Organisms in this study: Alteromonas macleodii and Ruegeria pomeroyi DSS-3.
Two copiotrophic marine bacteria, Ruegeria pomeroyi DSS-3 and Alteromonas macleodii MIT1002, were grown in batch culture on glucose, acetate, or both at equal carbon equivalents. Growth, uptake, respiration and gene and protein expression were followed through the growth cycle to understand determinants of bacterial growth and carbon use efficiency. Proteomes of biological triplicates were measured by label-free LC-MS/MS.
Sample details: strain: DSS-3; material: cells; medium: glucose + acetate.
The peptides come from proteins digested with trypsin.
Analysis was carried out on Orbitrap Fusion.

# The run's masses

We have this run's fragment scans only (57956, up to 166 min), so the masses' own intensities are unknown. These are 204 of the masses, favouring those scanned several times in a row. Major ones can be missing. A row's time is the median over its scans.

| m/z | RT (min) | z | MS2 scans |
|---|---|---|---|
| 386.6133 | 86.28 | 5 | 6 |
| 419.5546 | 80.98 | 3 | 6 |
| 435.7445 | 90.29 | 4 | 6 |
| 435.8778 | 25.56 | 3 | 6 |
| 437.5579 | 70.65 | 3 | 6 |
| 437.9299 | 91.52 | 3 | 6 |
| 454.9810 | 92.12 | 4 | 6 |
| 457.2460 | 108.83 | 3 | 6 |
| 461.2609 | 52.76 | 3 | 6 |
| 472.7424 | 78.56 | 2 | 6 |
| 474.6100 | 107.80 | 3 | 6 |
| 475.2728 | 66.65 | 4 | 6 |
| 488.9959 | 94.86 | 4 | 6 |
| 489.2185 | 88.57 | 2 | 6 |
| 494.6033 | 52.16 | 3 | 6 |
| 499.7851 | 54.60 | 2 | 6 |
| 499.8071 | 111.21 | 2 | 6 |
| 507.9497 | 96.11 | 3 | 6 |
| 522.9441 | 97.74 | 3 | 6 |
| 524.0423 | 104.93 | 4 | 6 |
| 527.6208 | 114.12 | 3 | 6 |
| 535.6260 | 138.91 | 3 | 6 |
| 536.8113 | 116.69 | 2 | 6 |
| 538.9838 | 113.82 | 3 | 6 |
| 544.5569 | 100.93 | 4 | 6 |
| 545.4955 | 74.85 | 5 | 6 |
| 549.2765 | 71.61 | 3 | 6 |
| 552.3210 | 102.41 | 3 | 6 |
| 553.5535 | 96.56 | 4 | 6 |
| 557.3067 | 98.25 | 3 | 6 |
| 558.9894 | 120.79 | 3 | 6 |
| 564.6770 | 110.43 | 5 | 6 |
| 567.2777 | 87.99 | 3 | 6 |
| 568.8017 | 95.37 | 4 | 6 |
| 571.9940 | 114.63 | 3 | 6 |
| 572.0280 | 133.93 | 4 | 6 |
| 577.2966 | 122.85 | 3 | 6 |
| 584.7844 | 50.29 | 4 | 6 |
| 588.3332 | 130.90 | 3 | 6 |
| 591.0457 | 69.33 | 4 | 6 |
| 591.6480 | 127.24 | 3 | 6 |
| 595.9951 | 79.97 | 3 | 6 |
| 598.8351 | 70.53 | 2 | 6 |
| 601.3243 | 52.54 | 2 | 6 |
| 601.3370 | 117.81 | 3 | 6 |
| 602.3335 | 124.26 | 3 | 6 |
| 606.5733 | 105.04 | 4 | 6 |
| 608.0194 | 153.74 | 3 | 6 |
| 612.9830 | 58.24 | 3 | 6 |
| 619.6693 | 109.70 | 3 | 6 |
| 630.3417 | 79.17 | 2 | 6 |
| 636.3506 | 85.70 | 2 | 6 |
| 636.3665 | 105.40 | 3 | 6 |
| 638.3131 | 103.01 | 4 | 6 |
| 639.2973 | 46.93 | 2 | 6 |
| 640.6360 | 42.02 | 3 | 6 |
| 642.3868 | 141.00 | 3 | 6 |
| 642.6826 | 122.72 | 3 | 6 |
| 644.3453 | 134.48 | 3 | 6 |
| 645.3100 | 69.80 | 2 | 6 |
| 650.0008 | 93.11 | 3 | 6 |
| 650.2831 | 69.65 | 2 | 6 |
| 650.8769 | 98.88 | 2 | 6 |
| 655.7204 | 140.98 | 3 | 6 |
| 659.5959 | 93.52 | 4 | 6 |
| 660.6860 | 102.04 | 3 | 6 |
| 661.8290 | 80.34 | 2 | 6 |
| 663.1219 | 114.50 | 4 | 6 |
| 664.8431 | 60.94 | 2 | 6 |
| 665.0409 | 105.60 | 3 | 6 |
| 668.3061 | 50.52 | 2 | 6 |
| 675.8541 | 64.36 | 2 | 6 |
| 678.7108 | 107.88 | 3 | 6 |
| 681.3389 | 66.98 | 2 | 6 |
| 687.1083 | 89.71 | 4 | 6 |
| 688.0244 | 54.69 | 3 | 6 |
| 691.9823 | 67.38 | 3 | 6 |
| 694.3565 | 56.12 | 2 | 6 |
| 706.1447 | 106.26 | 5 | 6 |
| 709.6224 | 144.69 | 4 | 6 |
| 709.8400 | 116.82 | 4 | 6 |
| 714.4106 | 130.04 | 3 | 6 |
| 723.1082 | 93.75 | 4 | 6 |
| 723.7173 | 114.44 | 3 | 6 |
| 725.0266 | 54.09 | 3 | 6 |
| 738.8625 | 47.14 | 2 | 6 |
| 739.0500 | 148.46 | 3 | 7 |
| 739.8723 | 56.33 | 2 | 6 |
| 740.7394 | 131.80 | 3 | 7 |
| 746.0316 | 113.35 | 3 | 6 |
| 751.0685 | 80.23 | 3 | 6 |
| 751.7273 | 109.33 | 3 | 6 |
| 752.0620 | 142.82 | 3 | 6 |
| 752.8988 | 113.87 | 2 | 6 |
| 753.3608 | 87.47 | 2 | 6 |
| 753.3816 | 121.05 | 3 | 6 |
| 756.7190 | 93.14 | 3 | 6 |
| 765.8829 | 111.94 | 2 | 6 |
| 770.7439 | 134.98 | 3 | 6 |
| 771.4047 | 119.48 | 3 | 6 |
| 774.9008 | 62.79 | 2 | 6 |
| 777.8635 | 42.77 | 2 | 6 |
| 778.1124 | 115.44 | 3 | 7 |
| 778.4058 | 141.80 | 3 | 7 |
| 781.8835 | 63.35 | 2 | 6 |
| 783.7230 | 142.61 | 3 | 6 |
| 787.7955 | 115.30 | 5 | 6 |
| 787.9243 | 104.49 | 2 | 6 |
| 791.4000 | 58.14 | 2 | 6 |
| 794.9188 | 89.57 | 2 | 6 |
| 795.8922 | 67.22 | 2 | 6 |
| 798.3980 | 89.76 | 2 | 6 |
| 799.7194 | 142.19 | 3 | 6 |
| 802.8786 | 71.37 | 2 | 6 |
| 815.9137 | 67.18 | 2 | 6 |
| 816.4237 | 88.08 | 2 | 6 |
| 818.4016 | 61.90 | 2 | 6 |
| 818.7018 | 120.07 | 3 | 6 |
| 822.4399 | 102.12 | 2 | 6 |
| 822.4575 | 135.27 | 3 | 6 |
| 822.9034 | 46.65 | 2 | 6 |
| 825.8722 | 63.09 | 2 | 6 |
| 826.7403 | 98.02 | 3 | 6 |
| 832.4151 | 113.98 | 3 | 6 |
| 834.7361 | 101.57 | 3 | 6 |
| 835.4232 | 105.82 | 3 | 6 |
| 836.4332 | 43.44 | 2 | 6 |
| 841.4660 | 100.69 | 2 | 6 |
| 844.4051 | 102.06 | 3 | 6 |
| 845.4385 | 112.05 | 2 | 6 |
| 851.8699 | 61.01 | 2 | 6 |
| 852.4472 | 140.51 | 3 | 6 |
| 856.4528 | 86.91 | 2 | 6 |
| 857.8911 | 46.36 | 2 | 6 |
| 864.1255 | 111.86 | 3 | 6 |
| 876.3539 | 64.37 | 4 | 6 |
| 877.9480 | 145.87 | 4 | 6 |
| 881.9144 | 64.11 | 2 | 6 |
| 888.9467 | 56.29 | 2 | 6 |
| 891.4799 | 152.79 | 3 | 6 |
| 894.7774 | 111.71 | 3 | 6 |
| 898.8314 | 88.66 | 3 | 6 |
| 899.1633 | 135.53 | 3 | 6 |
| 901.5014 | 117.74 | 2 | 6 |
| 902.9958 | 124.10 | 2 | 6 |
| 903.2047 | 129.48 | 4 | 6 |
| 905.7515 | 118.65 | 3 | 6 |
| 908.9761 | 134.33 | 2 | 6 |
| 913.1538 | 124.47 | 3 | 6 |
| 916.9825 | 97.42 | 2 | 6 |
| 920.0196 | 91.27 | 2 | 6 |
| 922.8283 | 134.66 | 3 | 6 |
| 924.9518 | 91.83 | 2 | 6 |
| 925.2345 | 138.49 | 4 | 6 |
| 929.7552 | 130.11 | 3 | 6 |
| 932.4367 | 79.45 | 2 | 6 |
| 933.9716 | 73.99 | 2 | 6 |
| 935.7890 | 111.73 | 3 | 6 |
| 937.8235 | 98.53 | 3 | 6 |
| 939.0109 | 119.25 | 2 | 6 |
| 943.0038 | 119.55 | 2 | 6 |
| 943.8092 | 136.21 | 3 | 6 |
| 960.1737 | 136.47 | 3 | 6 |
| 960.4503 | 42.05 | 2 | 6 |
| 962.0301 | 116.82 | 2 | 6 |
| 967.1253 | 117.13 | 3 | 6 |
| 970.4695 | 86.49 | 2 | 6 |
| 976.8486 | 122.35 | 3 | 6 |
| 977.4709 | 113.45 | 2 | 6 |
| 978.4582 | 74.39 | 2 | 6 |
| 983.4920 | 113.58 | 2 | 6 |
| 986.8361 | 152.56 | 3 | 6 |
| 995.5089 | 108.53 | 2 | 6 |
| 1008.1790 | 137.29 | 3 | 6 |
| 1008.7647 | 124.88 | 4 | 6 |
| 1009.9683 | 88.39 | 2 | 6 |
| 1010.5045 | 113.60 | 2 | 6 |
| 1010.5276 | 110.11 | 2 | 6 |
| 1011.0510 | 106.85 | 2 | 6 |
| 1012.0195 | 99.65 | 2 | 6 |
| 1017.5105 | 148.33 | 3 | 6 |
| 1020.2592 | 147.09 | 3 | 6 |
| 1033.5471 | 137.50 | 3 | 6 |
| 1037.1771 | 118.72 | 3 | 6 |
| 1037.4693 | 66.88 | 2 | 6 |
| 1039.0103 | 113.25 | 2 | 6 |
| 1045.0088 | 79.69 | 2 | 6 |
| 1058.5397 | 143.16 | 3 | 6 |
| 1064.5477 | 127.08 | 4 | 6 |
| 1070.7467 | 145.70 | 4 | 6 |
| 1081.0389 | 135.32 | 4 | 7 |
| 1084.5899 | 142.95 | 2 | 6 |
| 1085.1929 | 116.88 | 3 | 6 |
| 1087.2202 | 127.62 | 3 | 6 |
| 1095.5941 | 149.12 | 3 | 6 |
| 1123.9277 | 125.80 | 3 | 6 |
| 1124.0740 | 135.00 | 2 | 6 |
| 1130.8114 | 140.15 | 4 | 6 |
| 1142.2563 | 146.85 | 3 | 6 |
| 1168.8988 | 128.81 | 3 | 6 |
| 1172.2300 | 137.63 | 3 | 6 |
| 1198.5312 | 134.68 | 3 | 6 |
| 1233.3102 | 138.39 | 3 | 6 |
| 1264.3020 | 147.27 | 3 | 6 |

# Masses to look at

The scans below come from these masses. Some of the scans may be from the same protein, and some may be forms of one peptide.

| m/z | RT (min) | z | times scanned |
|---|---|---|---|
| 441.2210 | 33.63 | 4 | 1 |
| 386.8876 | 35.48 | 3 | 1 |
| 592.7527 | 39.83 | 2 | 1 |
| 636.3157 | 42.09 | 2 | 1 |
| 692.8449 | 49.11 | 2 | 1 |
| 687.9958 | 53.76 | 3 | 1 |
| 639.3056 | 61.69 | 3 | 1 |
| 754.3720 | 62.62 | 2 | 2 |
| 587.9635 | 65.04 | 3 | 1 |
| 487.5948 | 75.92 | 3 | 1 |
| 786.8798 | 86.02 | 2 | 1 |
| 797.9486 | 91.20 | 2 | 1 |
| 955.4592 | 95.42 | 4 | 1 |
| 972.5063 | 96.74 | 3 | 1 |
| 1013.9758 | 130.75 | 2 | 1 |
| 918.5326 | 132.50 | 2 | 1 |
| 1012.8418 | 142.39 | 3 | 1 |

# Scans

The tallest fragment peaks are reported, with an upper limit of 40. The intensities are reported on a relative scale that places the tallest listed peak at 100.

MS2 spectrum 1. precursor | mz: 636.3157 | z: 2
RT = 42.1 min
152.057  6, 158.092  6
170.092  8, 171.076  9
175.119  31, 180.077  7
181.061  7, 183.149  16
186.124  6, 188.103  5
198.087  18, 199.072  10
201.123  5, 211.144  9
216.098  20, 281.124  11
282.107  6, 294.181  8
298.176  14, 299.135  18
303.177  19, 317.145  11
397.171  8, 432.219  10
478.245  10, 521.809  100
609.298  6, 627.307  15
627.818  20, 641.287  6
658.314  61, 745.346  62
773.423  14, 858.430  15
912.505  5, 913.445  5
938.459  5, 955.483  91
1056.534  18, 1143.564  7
Suggested sequence: QSTPLSPEEQR
Chance of being right: 99%
Assignments:
152.057  6 unknown, 158.092  6 y1-NH3
170.092  8 unknown, 171.076  9 unknown
175.119  31 y1, 180.077  7 unknown
181.061  7 unknown, 183.149  16 internal PL-CO
186.124  6 unknown, 188.103  5 a2
198.087  18 b2-H2O, 199.072  10 b2-NH3
201.123  5 internal LS, 211.144  9 internal PL
216.098  20 b2, 281.124  11 unknown
282.107  6 unknown, 294.181  8 unknown
298.176  14 internal PLS, 299.135  18 b3-H2O
303.177  19 y2, 317.145  11 b3
397.171  8 b4-NH3, 432.219  10 y3
478.245  10 y8++, 521.809  100 unknown
609.298  6 unknown, 627.307  15 p-H2O++
627.818  20 unknown, 641.287  6 y5-NH3
658.314  61 y5, 745.346  62 y6
773.423  14 unknown, 858.430  15 y7
912.505  5 unknown, 913.445  5 unknown
938.459  5 y8-NH3, 955.483  91 y8
1056.534  18 y9, 1143.564  7 y10

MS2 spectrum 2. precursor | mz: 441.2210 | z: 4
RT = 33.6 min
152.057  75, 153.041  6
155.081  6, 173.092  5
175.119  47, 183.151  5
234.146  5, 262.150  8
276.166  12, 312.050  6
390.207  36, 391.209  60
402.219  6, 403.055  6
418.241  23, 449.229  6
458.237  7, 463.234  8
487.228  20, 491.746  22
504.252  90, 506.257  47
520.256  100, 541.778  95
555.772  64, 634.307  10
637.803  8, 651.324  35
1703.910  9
Suggested sequence: RRGPAQDSGGGAFNNTR as its M+1 isotope
Chance of being right: 99%
Assignments:
152.057  75 unknown, 153.041  6 unknown
155.081  6 internal GP, 173.092  5 unknown
175.119  47 y1, 183.151  5 unknown
234.146  5 b4++, 262.150  8 unknown
276.166  12 y2, 312.050  6 unknown
390.207  36 y3, 391.209  60 b7++
402.219  6 unknown, 403.055  6 unknown
418.241  23 unknown, 449.229  6 unknown
458.237  7 unknown, 463.234  8 b9++
487.228  20 y4-NH3, 491.746  22 b10++
504.252  90 y4, 506.257  47 unknown
520.256  100 b11++, 541.778  95 unknown
555.772  64 b12++, 634.307  10 unknown
637.803  8 unknown, 651.324  35 y5
1703.910  9 unknown

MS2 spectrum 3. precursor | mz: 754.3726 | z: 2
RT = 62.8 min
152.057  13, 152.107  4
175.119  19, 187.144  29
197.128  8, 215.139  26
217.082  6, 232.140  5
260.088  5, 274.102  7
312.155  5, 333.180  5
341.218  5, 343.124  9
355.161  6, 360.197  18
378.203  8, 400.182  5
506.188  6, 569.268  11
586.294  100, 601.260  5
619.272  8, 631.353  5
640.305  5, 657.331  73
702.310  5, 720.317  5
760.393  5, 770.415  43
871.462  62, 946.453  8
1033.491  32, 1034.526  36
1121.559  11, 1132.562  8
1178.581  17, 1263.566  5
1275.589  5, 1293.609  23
Suggested sequence: LTDGSYTLAPEQGR
Chance of being right: 99%
Assignments:
152.057  13 unknown, 152.107  4 unknown
175.119  19 y1, 187.144  29 a2
197.128  8 b2-H2O, 215.139  26 b2
217.082  6 internal TD, 232.140  5 y2
260.088  5 internal DGS, 274.102  7 internal TDG
312.155  5 b3-H2O, 333.180  5 unknown
341.218  5 unknown, 343.124  9 unknown
355.161  6 internal PEQ, 360.197  18 y3
378.203  8 internal YTL, 400.182  5 unknown
506.188  6 unknown, 569.268  11 y5-NH3
586.294  100 y5, 601.260  5 unknown
619.272  8 b6-H2O, 631.353  5 unknown
640.305  5 y6-NH3, 657.331  73 y6
702.310  5 unknown, 720.317  5 b7-H2O
760.393  5 unknown, 770.415  43 y7
871.462  62 y8, 946.453  8 unknown
1033.491  32 unknown, 1034.526  36 y9
1121.559  11 y10, 1132.562  8 unknown
1178.581  17 y11, 1263.566  5 unknown
1275.589  5 y12-H2O, 1293.609  23 y12

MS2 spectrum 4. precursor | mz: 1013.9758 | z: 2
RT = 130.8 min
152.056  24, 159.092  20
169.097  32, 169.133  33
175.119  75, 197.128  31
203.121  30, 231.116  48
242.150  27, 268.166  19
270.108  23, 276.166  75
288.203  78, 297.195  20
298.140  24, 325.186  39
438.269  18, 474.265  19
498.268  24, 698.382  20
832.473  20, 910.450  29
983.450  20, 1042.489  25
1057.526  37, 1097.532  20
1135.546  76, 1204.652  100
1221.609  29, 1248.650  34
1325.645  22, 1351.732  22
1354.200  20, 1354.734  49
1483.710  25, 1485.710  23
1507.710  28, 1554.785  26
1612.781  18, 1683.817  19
Suggested sequence: AASDESDFPFQILC[Carbamidomethyl]LSAR
Chance of being right: 60%
Assignments:
152.056  24 unknown, 159.092  20 unknown
169.097  32 unknown, 169.133  33 unknown
175.119  75 y1, 197.128  31 unknown
203.121  30 unknown, 231.116  48 unknown
242.150  27 unknown, 268.166  19 unknown
270.108  23 unknown, 276.166  75 unknown
288.203  78 unknown, 297.195  20 unknown
298.140  24 unknown, 325.186  39 unknown
438.269  18 unknown, 474.265  19 unknown
498.268  24 unknown, 698.382  20 unknown
832.473  20 y7, 910.450  29 unknown
983.450  20 unknown, 1042.489  25 unknown
1057.526  37 unknown, 1097.532  20 unknown
1135.546  76 unknown, 1204.652  100 y10
1221.609  29 unknown, 1248.650  34 unknown
1325.645  22 unknown, 1351.732  22 y11
1354.200  20 unknown, 1354.734  49 unknown
1483.710  25 unknown, 1485.710  23 unknown
1507.710  28 unknown, 1554.785  26 unknown
1612.781  18 unknown, 1683.817  19 unknown

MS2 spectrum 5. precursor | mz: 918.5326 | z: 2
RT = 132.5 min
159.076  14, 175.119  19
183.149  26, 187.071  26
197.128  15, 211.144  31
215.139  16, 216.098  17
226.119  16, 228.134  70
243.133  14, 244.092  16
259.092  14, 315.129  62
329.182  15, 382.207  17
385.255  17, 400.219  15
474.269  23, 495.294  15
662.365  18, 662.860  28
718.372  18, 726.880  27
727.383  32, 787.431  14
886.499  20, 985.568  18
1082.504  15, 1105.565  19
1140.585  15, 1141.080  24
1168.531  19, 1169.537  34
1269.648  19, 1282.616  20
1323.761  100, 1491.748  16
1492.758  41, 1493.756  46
Suggested sequence: ALGTGLPQLVVSSLDLPR
Chance of being right: 90%
Assignments:
159.076  14 unknown, 175.119  19 y1
183.149  26 unknown, 187.071  26 unknown
197.128  15 unknown, 211.144  31 unknown
215.139  16 unknown, 216.098  17 internal GTG
226.119  16 unknown, 228.134  70 unknown
243.133  14 unknown, 244.092  16 unknown
259.092  14 unknown, 315.129  62 unknown
329.182  15 internal LGTG, 382.207  17 b5-H2O
385.255  17 y3, 400.219  15 b5
474.269  23 unknown, 495.294  15 b6-H2O
662.365  18 unknown, 662.860  28 unknown
718.372  18 unknown, 726.880  27 unknown
727.383  32 unknown, 787.431  14 y7
886.499  20 y8, 985.568  18 y9
1082.504  15 unknown, 1105.565  19 unknown
1140.585  15 unknown, 1141.080  24 unknown
1168.531  19 unknown, 1169.537  34 unknown
1269.648  19 unknown, 1282.616  20 unknown
1323.761  100 y12, 1491.748  16 unknown
1492.758  41 unknown, 1493.756  46 unknown

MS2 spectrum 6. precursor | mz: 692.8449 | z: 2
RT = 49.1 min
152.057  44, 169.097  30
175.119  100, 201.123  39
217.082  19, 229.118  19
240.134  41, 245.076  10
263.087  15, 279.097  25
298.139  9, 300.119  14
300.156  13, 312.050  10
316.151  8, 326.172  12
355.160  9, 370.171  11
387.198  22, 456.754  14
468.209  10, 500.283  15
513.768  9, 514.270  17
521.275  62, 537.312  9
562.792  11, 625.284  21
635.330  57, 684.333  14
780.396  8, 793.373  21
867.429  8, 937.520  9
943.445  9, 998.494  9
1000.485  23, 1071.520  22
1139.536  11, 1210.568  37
Suggested sequence: DLDEQQRLPDR
Chance of being right: 99%
Assignments:
152.057  44 unknown, 169.097  30 unknown
175.119  100 y1, 201.123  39 a2
217.082  19 internal DE-CO, 229.118  19 b2
240.134  41 unknown, 245.076  10 internal DE
263.087  15 unknown, 279.097  25 unknown
298.139  9 unknown, 300.119  14 unknown
300.156  13 unknown, 312.050  10 unknown
316.151  8 a3, 326.172  12 internal LPD
355.160  9 unknown, 370.171  11 y3-NH3
387.198  22 y3, 456.754  14 y7++
468.209  10 unknown, 500.283  15 y4
513.768  9 unknown, 514.270  17 unknown
521.275  62 y8++, 537.312  9 unknown
562.792  11 unknown, 625.284  21 unknown
635.330  57 y10++, 684.333  14 p-NH3++
780.396  8 unknown, 793.373  21 unknown
867.429  8 unknown, 937.520  9 unknown
943.445  9 unknown, 998.494  9 b8
1000.485  23 unknown, 1071.520  22 unknown
1139.536  11 y9-NH3, 1210.568  37 b10

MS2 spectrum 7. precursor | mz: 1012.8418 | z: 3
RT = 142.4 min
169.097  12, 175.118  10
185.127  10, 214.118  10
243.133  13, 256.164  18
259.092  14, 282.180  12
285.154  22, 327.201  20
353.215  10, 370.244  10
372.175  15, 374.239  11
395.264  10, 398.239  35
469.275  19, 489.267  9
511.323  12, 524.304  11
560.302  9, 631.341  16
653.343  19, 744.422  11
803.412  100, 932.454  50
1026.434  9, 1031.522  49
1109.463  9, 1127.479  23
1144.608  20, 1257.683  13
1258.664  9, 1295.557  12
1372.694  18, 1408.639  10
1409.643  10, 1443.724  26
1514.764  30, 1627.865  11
Suggested sequence: GAAPEQDEDLTPALLEELLVEPGNAFAAR
Chance of being right: 90%
Assignments:
169.097  12 internal AP, 175.118  10 y1
185.127  10 unknown, 214.118  10 unknown
243.133  13 internal LE, 256.164  18 unknown
259.092  14 internal EE, 282.180  12 internal PAL
285.154  22 unknown, 327.201  20 unknown
353.215  10 unknown, 370.244  10 unknown
372.175  15 internal LEE, 374.239  11 unknown
395.264  10 internal PALL, 398.239  35 unknown
469.275  19 unknown, 489.267  9 unknown
511.323  12 unknown, 524.304  11 internal PALLE
560.302  9 unknown, 631.341  16 unknown
653.343  19 internal PALLEE, 744.422  11 unknown
803.412  100 y8, 932.454  50 y9
1026.434  9 b10, 1031.522  49 y10
1109.463  9 b11-H2O, 1127.479  23 b11
1144.608  20 y11, 1257.683  13 y12
1258.664  9 unknown, 1295.557  12 b13
1372.694  18 unknown, 1408.639  10 b14
1409.643  10 b14 iso1, 1443.724  26 unknown
1514.764  30 unknown, 1627.865  11 unknown
Likely also present: IAAAALAADDVDALLAADLGGK (2+), giving b2 185.127, b3 256.164, b4 327.201, y4 374.239, b5 398.239, y5 489.267, b6 511.323, y6 560.302, y7 631.341, y8 744.422, y14 1372.694, y15 1443.724, y16 1514.764

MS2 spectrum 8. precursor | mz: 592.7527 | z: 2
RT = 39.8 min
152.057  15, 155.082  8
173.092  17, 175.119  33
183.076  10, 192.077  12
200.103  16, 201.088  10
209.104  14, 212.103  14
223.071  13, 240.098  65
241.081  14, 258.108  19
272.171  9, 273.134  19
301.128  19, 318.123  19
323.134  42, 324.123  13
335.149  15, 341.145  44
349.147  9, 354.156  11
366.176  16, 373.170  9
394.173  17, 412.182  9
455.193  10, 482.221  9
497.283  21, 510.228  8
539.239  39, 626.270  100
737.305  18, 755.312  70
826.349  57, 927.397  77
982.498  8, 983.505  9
Suggested sequence: EQTAESGFC[Carbamidomethyl]R
Chance of being right: 99%
Assignments:
152.057  15 unknown, 155.082  8 internal TA-H2O
173.092  17 internal TA, 175.119  33 y1
183.076  10 internal AE-H2O, 192.077  12 unknown
200.103  16 unknown, 201.088  10 internal AE
209.104  14 unknown, 212.103  14 unknown
223.071  13 unknown, 240.098  65 b2-H2O
241.081  14 b2-NH3, 258.108  19 b2
272.171  9 unknown, 273.134  19 unknown
301.128  19 unknown, 318.123  19 y2-NH3
323.134  42 unknown, 324.123  13 unknown
335.149  15 y2, 341.145  44 b3-H2O
349.147  9 unknown, 354.156  11 unknown
366.176  16 unknown, 373.170  9 unknown
394.173  17 unknown, 412.182  9 b4-H2O
455.193  10 y8-H2O++, 482.221  9 y3
497.283  21 unknown, 510.228  8 unknown
539.239  39 y4, 626.270  100 y5
737.305  18 y6-H2O, 755.312  70 y6
826.349  57 y7, 927.397  77 y8
982.498  8 unknown, 983.505  9 unknown

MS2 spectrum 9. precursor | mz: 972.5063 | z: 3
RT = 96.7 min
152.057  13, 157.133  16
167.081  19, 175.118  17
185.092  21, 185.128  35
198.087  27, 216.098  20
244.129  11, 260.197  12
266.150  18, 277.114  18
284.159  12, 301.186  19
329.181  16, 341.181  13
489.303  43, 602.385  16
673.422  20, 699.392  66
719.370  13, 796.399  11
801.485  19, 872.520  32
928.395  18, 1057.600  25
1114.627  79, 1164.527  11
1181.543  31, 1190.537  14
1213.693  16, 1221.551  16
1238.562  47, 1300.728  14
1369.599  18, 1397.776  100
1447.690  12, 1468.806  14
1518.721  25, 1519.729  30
Suggested sequence: GSAINNDGADKAGYLAPSVGGQAQAISAALK
Chance of being right: 90%
Assignments:
152.057  13 unknown, 157.133  16 internal AI-CO
167.081  19 internal PS-H2O, 175.118  17 unknown
185.092  21 internal PS, 185.128  35 internal AI
198.087  27 b3-H2O, 216.098  20 b3
244.129  11 internal DK, 260.197  12 y2
266.150  18 internal PSV-H2O, 277.114  18 unknown
284.159  12 internal PSV, 301.186  19 a4
329.181  16 b4, 341.181  13 internal PSVG
489.303  43 y5, 602.385  16 y6
673.422  20 y7, 699.392  66 y15++
719.370  13 unknown, 796.399  11 unknown
801.485  19 y8, 872.520  32 y9
928.395  18 unknown, 1057.600  25 y11
1114.627  79 y12, 1164.527  11 unknown
1181.543  31 unknown, 1190.537  14 unknown
1213.693  16 y13, 1221.551  16 unknown
1238.562  47 unknown, 1300.728  14 y14
1369.599  18 unknown, 1397.776  100 y15
1447.690  12 b15, 1468.806  14 y16
1518.721  25 b16, 1519.729  30 b16 iso1

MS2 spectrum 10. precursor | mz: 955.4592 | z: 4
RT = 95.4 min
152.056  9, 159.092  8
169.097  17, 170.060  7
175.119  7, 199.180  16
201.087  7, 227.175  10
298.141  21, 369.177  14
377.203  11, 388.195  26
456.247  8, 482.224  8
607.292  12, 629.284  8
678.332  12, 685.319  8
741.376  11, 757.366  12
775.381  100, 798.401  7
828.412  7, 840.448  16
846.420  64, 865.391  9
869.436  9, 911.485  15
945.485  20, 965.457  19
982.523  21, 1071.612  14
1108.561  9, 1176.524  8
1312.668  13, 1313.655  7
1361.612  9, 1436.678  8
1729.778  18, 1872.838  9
Suggested sequence: LIAEADQVAAPAEAGQSFDRPELDTDYVAPATETEK
Chance of being right: 90%
Assignments:
152.056  9 unknown, 159.092  8 unknown
169.097  17 internal AP, 170.060  7 unknown
175.119  7 unknown, 199.180  16 a2
201.087  7 internal AE, 227.175  10 b2
298.141  21 internal PAE, 369.177  14 internal APAE
377.203  11 y3, 388.195  26 y7++
456.247  8 unknown, 482.224  8 unknown
607.292  12 y5, 629.284  8 unknown
678.332  12 y6, 685.319  8 unknown
741.376  11 b7, 757.366  12 y7-H2O
775.381  100 y7, 798.401  7 unknown
828.412  7 y8-H2O, 840.448  16 b8
846.420  64 y8, 865.391  9 unknown
869.436  9 unknown, 911.485  15 b9
945.485  20 y9, 965.457  19 unknown
982.523  21 b10, 1071.612  14 unknown
1108.561  9 y10, 1176.524  8 unknown
1312.668  13 unknown, 1313.655  7 unknown
1361.612  9 y25-H2O++, 1436.678  8 unknown
1729.778  18 unknown, 1872.838  9 unknown

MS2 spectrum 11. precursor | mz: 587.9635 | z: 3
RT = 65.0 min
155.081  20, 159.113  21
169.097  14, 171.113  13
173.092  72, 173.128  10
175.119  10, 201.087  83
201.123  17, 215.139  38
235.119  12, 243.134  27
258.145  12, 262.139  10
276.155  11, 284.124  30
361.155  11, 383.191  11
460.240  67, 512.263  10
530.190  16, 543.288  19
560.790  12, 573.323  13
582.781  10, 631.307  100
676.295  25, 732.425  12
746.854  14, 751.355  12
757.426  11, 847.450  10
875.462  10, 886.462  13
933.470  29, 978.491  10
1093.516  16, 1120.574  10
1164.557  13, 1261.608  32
Suggested sequence: GLVGEDAPHETIPEAAR
Chance of being right: 90%
Assignments:
155.081  20 unknown, 159.113  21 unknown
169.097  14 unknown, 171.113  13 b2
173.092  72 unknown, 173.128  10 unknown
175.119  10 y1, 201.087  83 unknown
201.123  17 unknown, 215.139  38 unknown
235.119  12 unknown, 243.134  27 unknown
258.145  12 unknown, 262.139  10 unknown
276.155  11 unknown, 284.124  30 unknown
361.155  11 unknown, 383.191  11 unknown
460.240  67 unknown, 512.263  10 y9++
530.190  16 unknown, 543.288  19 y5
560.790  12 y10++, 573.323  13 unknown
582.781  10 unknown, 631.307  100 unknown
676.295  25 unknown, 732.425  12 unknown
746.854  14 y14++, 751.355  12 unknown
757.426  11 y7, 847.450  10 unknown
875.462  10 unknown, 886.462  13 y8
933.470  29 unknown, 978.491  10 unknown
1093.516  16 unknown, 1120.574  10 y10
1164.557  13 unknown, 1261.608  32 unknown
Likely also present: AEISVPADMDKTQVEK (3+), giving b2 201.087, y2 276.155, y6 732.425, y7 847.450, y8 978.491, y9 1093.516, y10 1164.557, y11 1261.608

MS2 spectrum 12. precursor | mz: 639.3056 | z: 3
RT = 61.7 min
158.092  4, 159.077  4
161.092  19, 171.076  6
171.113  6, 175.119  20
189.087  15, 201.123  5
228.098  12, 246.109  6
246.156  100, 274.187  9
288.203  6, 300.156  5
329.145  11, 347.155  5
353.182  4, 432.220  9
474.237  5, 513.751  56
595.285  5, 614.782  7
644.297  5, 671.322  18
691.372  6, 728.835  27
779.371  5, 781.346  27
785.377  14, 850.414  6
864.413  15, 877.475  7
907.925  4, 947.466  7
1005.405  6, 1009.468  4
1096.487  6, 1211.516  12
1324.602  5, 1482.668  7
Suggested sequence: TSGTIDLSDPERPDADAR
Chance of being right: 99%
Assignments:
158.092  4 y1-NH3, 159.077  4 internal GT
161.092  19 a2, 171.076  6 b2-H2O
171.113  6 unknown, 175.119  20 y1
189.087  15 b2, 201.123  5 internal LS
228.098  12 b3-H2O, 246.109  6 b3
246.156  100 y2, 274.187  9 unknown
288.203  6 unknown, 300.156  5 unknown
329.145  11 b4-H2O, 347.155  5 b4
353.182  4 unknown, 432.220  9 y4
474.237  5 unknown, 513.751  56 y9++
595.285  5 internal PERPD, 614.782  7 y11++
644.297  5 y6, 671.322  18 y12++
691.372  6 unknown, 728.835  27 y13++
779.371  5 unknown, 781.346  27 unknown
785.377  14 y14++, 850.414  6 unknown
864.413  15 y16++, 877.475  7 unknown
907.925  4 y17++, 947.466  7 unknown
1005.405  6 unknown, 1009.468  4 y9-NH3
1096.487  6 unknown, 1211.516  12 y11-NH3
1324.602  5 y12-NH3, 1482.668  7 unknown

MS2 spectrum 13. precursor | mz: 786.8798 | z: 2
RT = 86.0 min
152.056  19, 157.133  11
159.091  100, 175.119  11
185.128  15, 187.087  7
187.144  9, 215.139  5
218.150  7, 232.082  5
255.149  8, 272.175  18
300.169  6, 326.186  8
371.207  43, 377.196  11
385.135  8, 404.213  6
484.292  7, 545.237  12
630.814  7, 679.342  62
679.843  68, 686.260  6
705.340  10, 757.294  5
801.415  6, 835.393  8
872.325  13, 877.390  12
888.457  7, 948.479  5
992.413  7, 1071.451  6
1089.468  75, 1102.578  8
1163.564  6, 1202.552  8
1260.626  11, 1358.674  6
Suggested sequence: AIWLPDGDTAEADAK
Chance of being right: 99%
Assignments:
152.056  19 unknown, 157.133  11 a2
159.091  100 immonium W, 175.119  11 unknown
185.128  15 b2, 187.087  7 unknown
187.144  9 unknown, 215.139  5 unknown
218.150  7 y2, 232.082  5 unknown
255.149  8 unknown, 272.175  18 internal IW-CO
300.169  6 internal IW, 326.186  8 unknown
371.207  43 b3, 377.196  11 unknown
385.135  8 internal PDGD, 404.213  6 y4
484.292  7 b4, 545.237  12 y11++
630.814  7 unknown, 679.342  62 unknown
679.843  68 unknown, 686.260  6 unknown
705.340  10 y7, 757.294  5 unknown
801.415  6 unknown, 835.393  8 unknown
872.325  13 unknown, 877.390  12 y9
888.457  7 unknown, 948.479  5 unknown
992.413  7 y10, 1071.451  6 y11-H2O
1089.468  75 y11, 1102.578  8 unknown
1163.564  6 unknown, 1202.552  8 y12
1260.626  11 unknown, 1358.674  6 unknown

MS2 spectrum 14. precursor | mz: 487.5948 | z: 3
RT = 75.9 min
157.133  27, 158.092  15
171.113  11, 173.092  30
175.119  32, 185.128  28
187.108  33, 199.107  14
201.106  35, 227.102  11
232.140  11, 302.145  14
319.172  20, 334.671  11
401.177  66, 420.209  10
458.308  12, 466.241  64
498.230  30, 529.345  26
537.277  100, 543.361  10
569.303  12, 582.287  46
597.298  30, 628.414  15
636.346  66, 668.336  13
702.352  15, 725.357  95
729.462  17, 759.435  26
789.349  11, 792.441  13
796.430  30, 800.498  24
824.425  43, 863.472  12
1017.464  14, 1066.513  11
Suggested sequence: REDPVAGVVAFSGR as its M+1 isotope
Chance of being right: 90%
Assignments:
157.133  27 unknown, 158.092  15 y1-NH3
171.113  11 internal VA, 173.092  30 unknown
175.119  32 y1, 185.128  28 unknown
187.108  33 unknown, 199.107  14 unknown
201.106  35 unknown, 227.102  11 unknown
232.140  11 y2, 302.145  14 y3-NH3
319.172  20 y3, 334.671  11 b6++
401.177  66 b3, 420.209  10 unknown
458.308  12 unknown, 466.241  64 y4
498.230  30 b4, 529.345  26 unknown
537.277  100 y5, 543.361  10 unknown
569.303  12 a5, 582.287  46 unknown
597.298  30 b5, 628.414  15 unknown
636.346  66 y6, 668.336  13 b6
702.352  15 unknown, 725.357  95 b7
729.462  17 unknown, 759.435  26 unknown
789.349  11 unknown, 792.441  13 y8
796.430  30 a8, 800.498  24 unknown
824.425  43 b8, 863.472  12 y9
1017.464  14 unknown, 1066.513  11 unknown
Likely also present: TAATVAGLLR (2+), giving b2 173.092, y4 458.308, y5 529.345, y6 628.414, y7 729.462, y8 800.498

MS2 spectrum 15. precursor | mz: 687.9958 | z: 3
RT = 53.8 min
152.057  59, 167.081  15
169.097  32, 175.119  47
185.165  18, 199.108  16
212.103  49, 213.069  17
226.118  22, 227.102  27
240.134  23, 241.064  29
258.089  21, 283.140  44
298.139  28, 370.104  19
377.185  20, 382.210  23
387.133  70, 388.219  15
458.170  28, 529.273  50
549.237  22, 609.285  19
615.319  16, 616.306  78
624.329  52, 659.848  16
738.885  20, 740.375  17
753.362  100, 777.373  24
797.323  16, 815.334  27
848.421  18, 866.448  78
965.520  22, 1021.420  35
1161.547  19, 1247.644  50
Suggested sequence: C[Carbamidomethyl]PEAQSAAPNAVLHSPQER
Chance of being right: 99%
Assignments:
152.057  59 unknown, 167.081  15 unknown
169.097  32 internal AP, 175.119  47 y1
185.165  18 unknown, 199.108  16 internal PE-CO
212.103  49 internal PN, 213.069  17 unknown
226.118  22 internal PQ, 227.102  27 internal PE
240.134  23 internal AAP, 241.064  29 unknown
258.089  21 b2, 283.140  44 internal APN
298.139  28 internal PEA, 370.104  19 unknown
377.185  20 y6++, 382.210  23 internal PNAV
387.133  70 b3, 388.219  15 unknown
458.170  28 b4, 529.273  50 y4
549.237  22 unknown, 609.285  19 unknown
615.319  16 y11-H2O++, 616.306  78 y5
624.329  52 y11++, 659.848  16 y12++
738.885  20 y14++, 740.375  17 unknown
753.362  100 y6, 777.373  24 unknown
797.323  16 b8-H2O, 815.334  27 b8
848.421  18 unknown, 866.448  78 y7
965.520  22 y8, 1021.420  35 unknown
1161.547  19 unknown, 1247.644  50 y11

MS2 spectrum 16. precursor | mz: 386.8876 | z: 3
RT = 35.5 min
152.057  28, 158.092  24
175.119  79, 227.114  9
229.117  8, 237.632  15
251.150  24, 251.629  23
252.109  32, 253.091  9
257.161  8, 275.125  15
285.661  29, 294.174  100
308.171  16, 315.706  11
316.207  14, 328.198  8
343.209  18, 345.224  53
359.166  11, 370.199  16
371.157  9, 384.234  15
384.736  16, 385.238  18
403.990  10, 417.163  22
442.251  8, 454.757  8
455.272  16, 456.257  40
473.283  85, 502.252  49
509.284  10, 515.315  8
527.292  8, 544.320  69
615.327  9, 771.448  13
Suggested sequence: LHHNIAQGIR
Chance of being right: 99%
Assignments:
152.057  28 unknown, 158.092  24 y1-NH3
175.119  79 y1, 227.114  9 unknown
229.117  8 unknown, 237.632  15 unknown
251.150  24 b2, 251.629  23 b4++
252.109  32 internal HN, 253.091  9 unknown
257.161  8 unknown, 275.125  15 internal HH
285.661  29 unknown, 294.174  100 unknown
308.171  16 b5++, 315.706  11 unknown
316.207  14 unknown, 328.198  8 y3-NH3
343.209  18 unknown, 345.224  53 y3
359.166  11 unknown, 370.199  16 b3-H2O
371.157  9 unknown, 384.234  15 unknown
384.736  16 unknown, 385.238  18 unknown
403.990  10 unknown, 417.163  22 unknown
442.251  8 unknown, 454.757  8 y8++
455.272  16 y4-H2O, 456.257  40 y4-NH3
473.283  85 y4, 502.252  49 b4
509.284  10 unknown, 515.315  8 unknown
527.292  8 y5-NH3, 544.320  69 y5
615.327  9 unknown, 771.448  13 y7

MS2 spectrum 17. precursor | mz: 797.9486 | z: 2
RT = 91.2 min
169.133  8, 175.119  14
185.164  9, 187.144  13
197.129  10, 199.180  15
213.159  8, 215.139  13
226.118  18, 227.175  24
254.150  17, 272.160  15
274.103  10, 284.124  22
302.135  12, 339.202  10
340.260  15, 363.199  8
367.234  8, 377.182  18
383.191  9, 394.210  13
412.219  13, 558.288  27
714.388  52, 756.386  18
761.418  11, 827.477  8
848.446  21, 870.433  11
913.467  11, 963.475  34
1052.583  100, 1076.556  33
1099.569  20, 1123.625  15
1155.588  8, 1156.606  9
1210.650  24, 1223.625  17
Suggested sequence: GLTLSAPQIPIQSNR
Chance of being right: 99%
Assignments:
169.133  8 unknown, 175.119  14 y1
185.164  9 unknown, 187.144  13 unknown
197.129  10 unknown, 199.180  15 unknown
213.159  8 unknown, 215.139  13 unknown
226.118  18 unknown, 227.175  24 unknown
254.150  17 b3-H2O, 272.160  15 b3
274.103  10 unknown, 284.124  22 unknown
302.135  12 unknown, 339.202  10 internal PQI
340.260  15 unknown, 363.199  8 unknown
367.234  8 b4-H2O, 377.182  18 unknown
383.191  9 unknown, 394.210  13 unknown
412.219  13 unknown, 558.288  27 unknown
714.388  52 y6, 756.386  18 unknown
761.418  11 unknown, 827.477  8 y7
848.446  21 unknown, 870.433  11 unknown
913.467  11 unknown, 963.475  34 unknown
1052.583  100 y9, 1076.556  33 unknown
1099.569  20 unknown, 1123.625  15 y10
1155.588  8 unknown, 1156.606  9 unknown
1210.650  24 y11, 1223.625  17 unknown
Likely also present: LILVTAINPTPAGEGK (2+), giving b2 227.175, b3 340.260, y6 558.288, y8 756.386, y9 870.433

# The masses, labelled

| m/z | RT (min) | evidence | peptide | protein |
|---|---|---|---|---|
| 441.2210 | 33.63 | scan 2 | RRGPAQDSGGGAFNNTR as its M+1 isotope | Non-ribosomal peptide synthase (Q5LV53) |
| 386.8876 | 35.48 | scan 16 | LHHNIAQGIR | Non-ribosomal peptide synthase (Q5LV53) |
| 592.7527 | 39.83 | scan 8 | EQTAESGFC[Carbamidomethyl]R | Non-ribosomal peptide synthase (Q5LV53) |
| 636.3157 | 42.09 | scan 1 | QSTPLSPEEQR | Non-ribosomal peptide synthase (Q5LV53) |
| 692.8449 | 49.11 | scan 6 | DLDEQQRLPDR | Non-ribosomal peptide synthase (Q5LV53) |
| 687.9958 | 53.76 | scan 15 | C[Carbamidomethyl]PEAQSAAPNAVLHSPQER | Non-ribosomal peptide synthase (Q5LV53) |
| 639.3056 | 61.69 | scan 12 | TSGTIDLSDPERPDADAR | Non-ribosomal peptide synthase (Q5LV53) |
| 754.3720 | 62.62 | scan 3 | LTDGSYTLAPEQGR | Non-ribosomal peptide synthase (Q5LV53) |
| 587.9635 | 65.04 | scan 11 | GLVGEDAPHETIPEAAR | Non-ribosomal peptide synthase (Q5LV53) |
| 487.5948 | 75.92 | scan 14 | REDPVAGVVAFSGR as its M+1 isotope | Phospholipase/carboxylesterase family protein (Q5LRK1) |
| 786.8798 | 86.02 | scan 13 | AIWLPDGDTAEADAK | Non-ribosomal peptide synthase (Q5LV53) |
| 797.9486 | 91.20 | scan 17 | GLTLSAPQIPIQSNR | Non-ribosomal peptide synthase (Q5LV53) |
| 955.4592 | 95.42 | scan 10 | LIAEADQVAAPAEAGQSFDRPELDTDYVAPATETEK | Non-ribosomal peptide synthase (Q5LV53) |
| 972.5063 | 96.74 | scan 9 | GSAINNDGADKAGYLAPSVGGQAQAISAALK | Non-ribosomal peptide synthase (Q5LV53) |
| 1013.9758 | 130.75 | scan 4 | AASDESDFPFQILC[Carbamidomethyl]LSAR (uncertain) | Non-ribosomal peptide synthase (Q5LV53), if the peptide is right |
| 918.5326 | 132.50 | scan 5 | ALGTGLPQLVVSSLDLPR | Non-ribosomal peptide synthase (Q5LV53) |
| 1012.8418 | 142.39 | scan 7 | GAAPEQDEDLTPALLEELLVEPGNAFAAR | Non-ribosomal peptide synthase (Q5LV53) |

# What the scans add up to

- Scans 1, 2, 3, 5, 6, 7, 8, 9, 10, 11, 12, 13, 15, 16 and 17: 15 peptides of Non-ribosomal peptide synthase (SPO0849, Q5LV53). These scans cover residues 275-305, 341-350, 582-596, 748-762, 974-987, 996-1006, 1115-1143, 1522-1540, 1666-1683, 1692-1712, 1723-1776, 1913-1929 and 2022-2038 of its 2141 residues. Scan 4 may belong here too.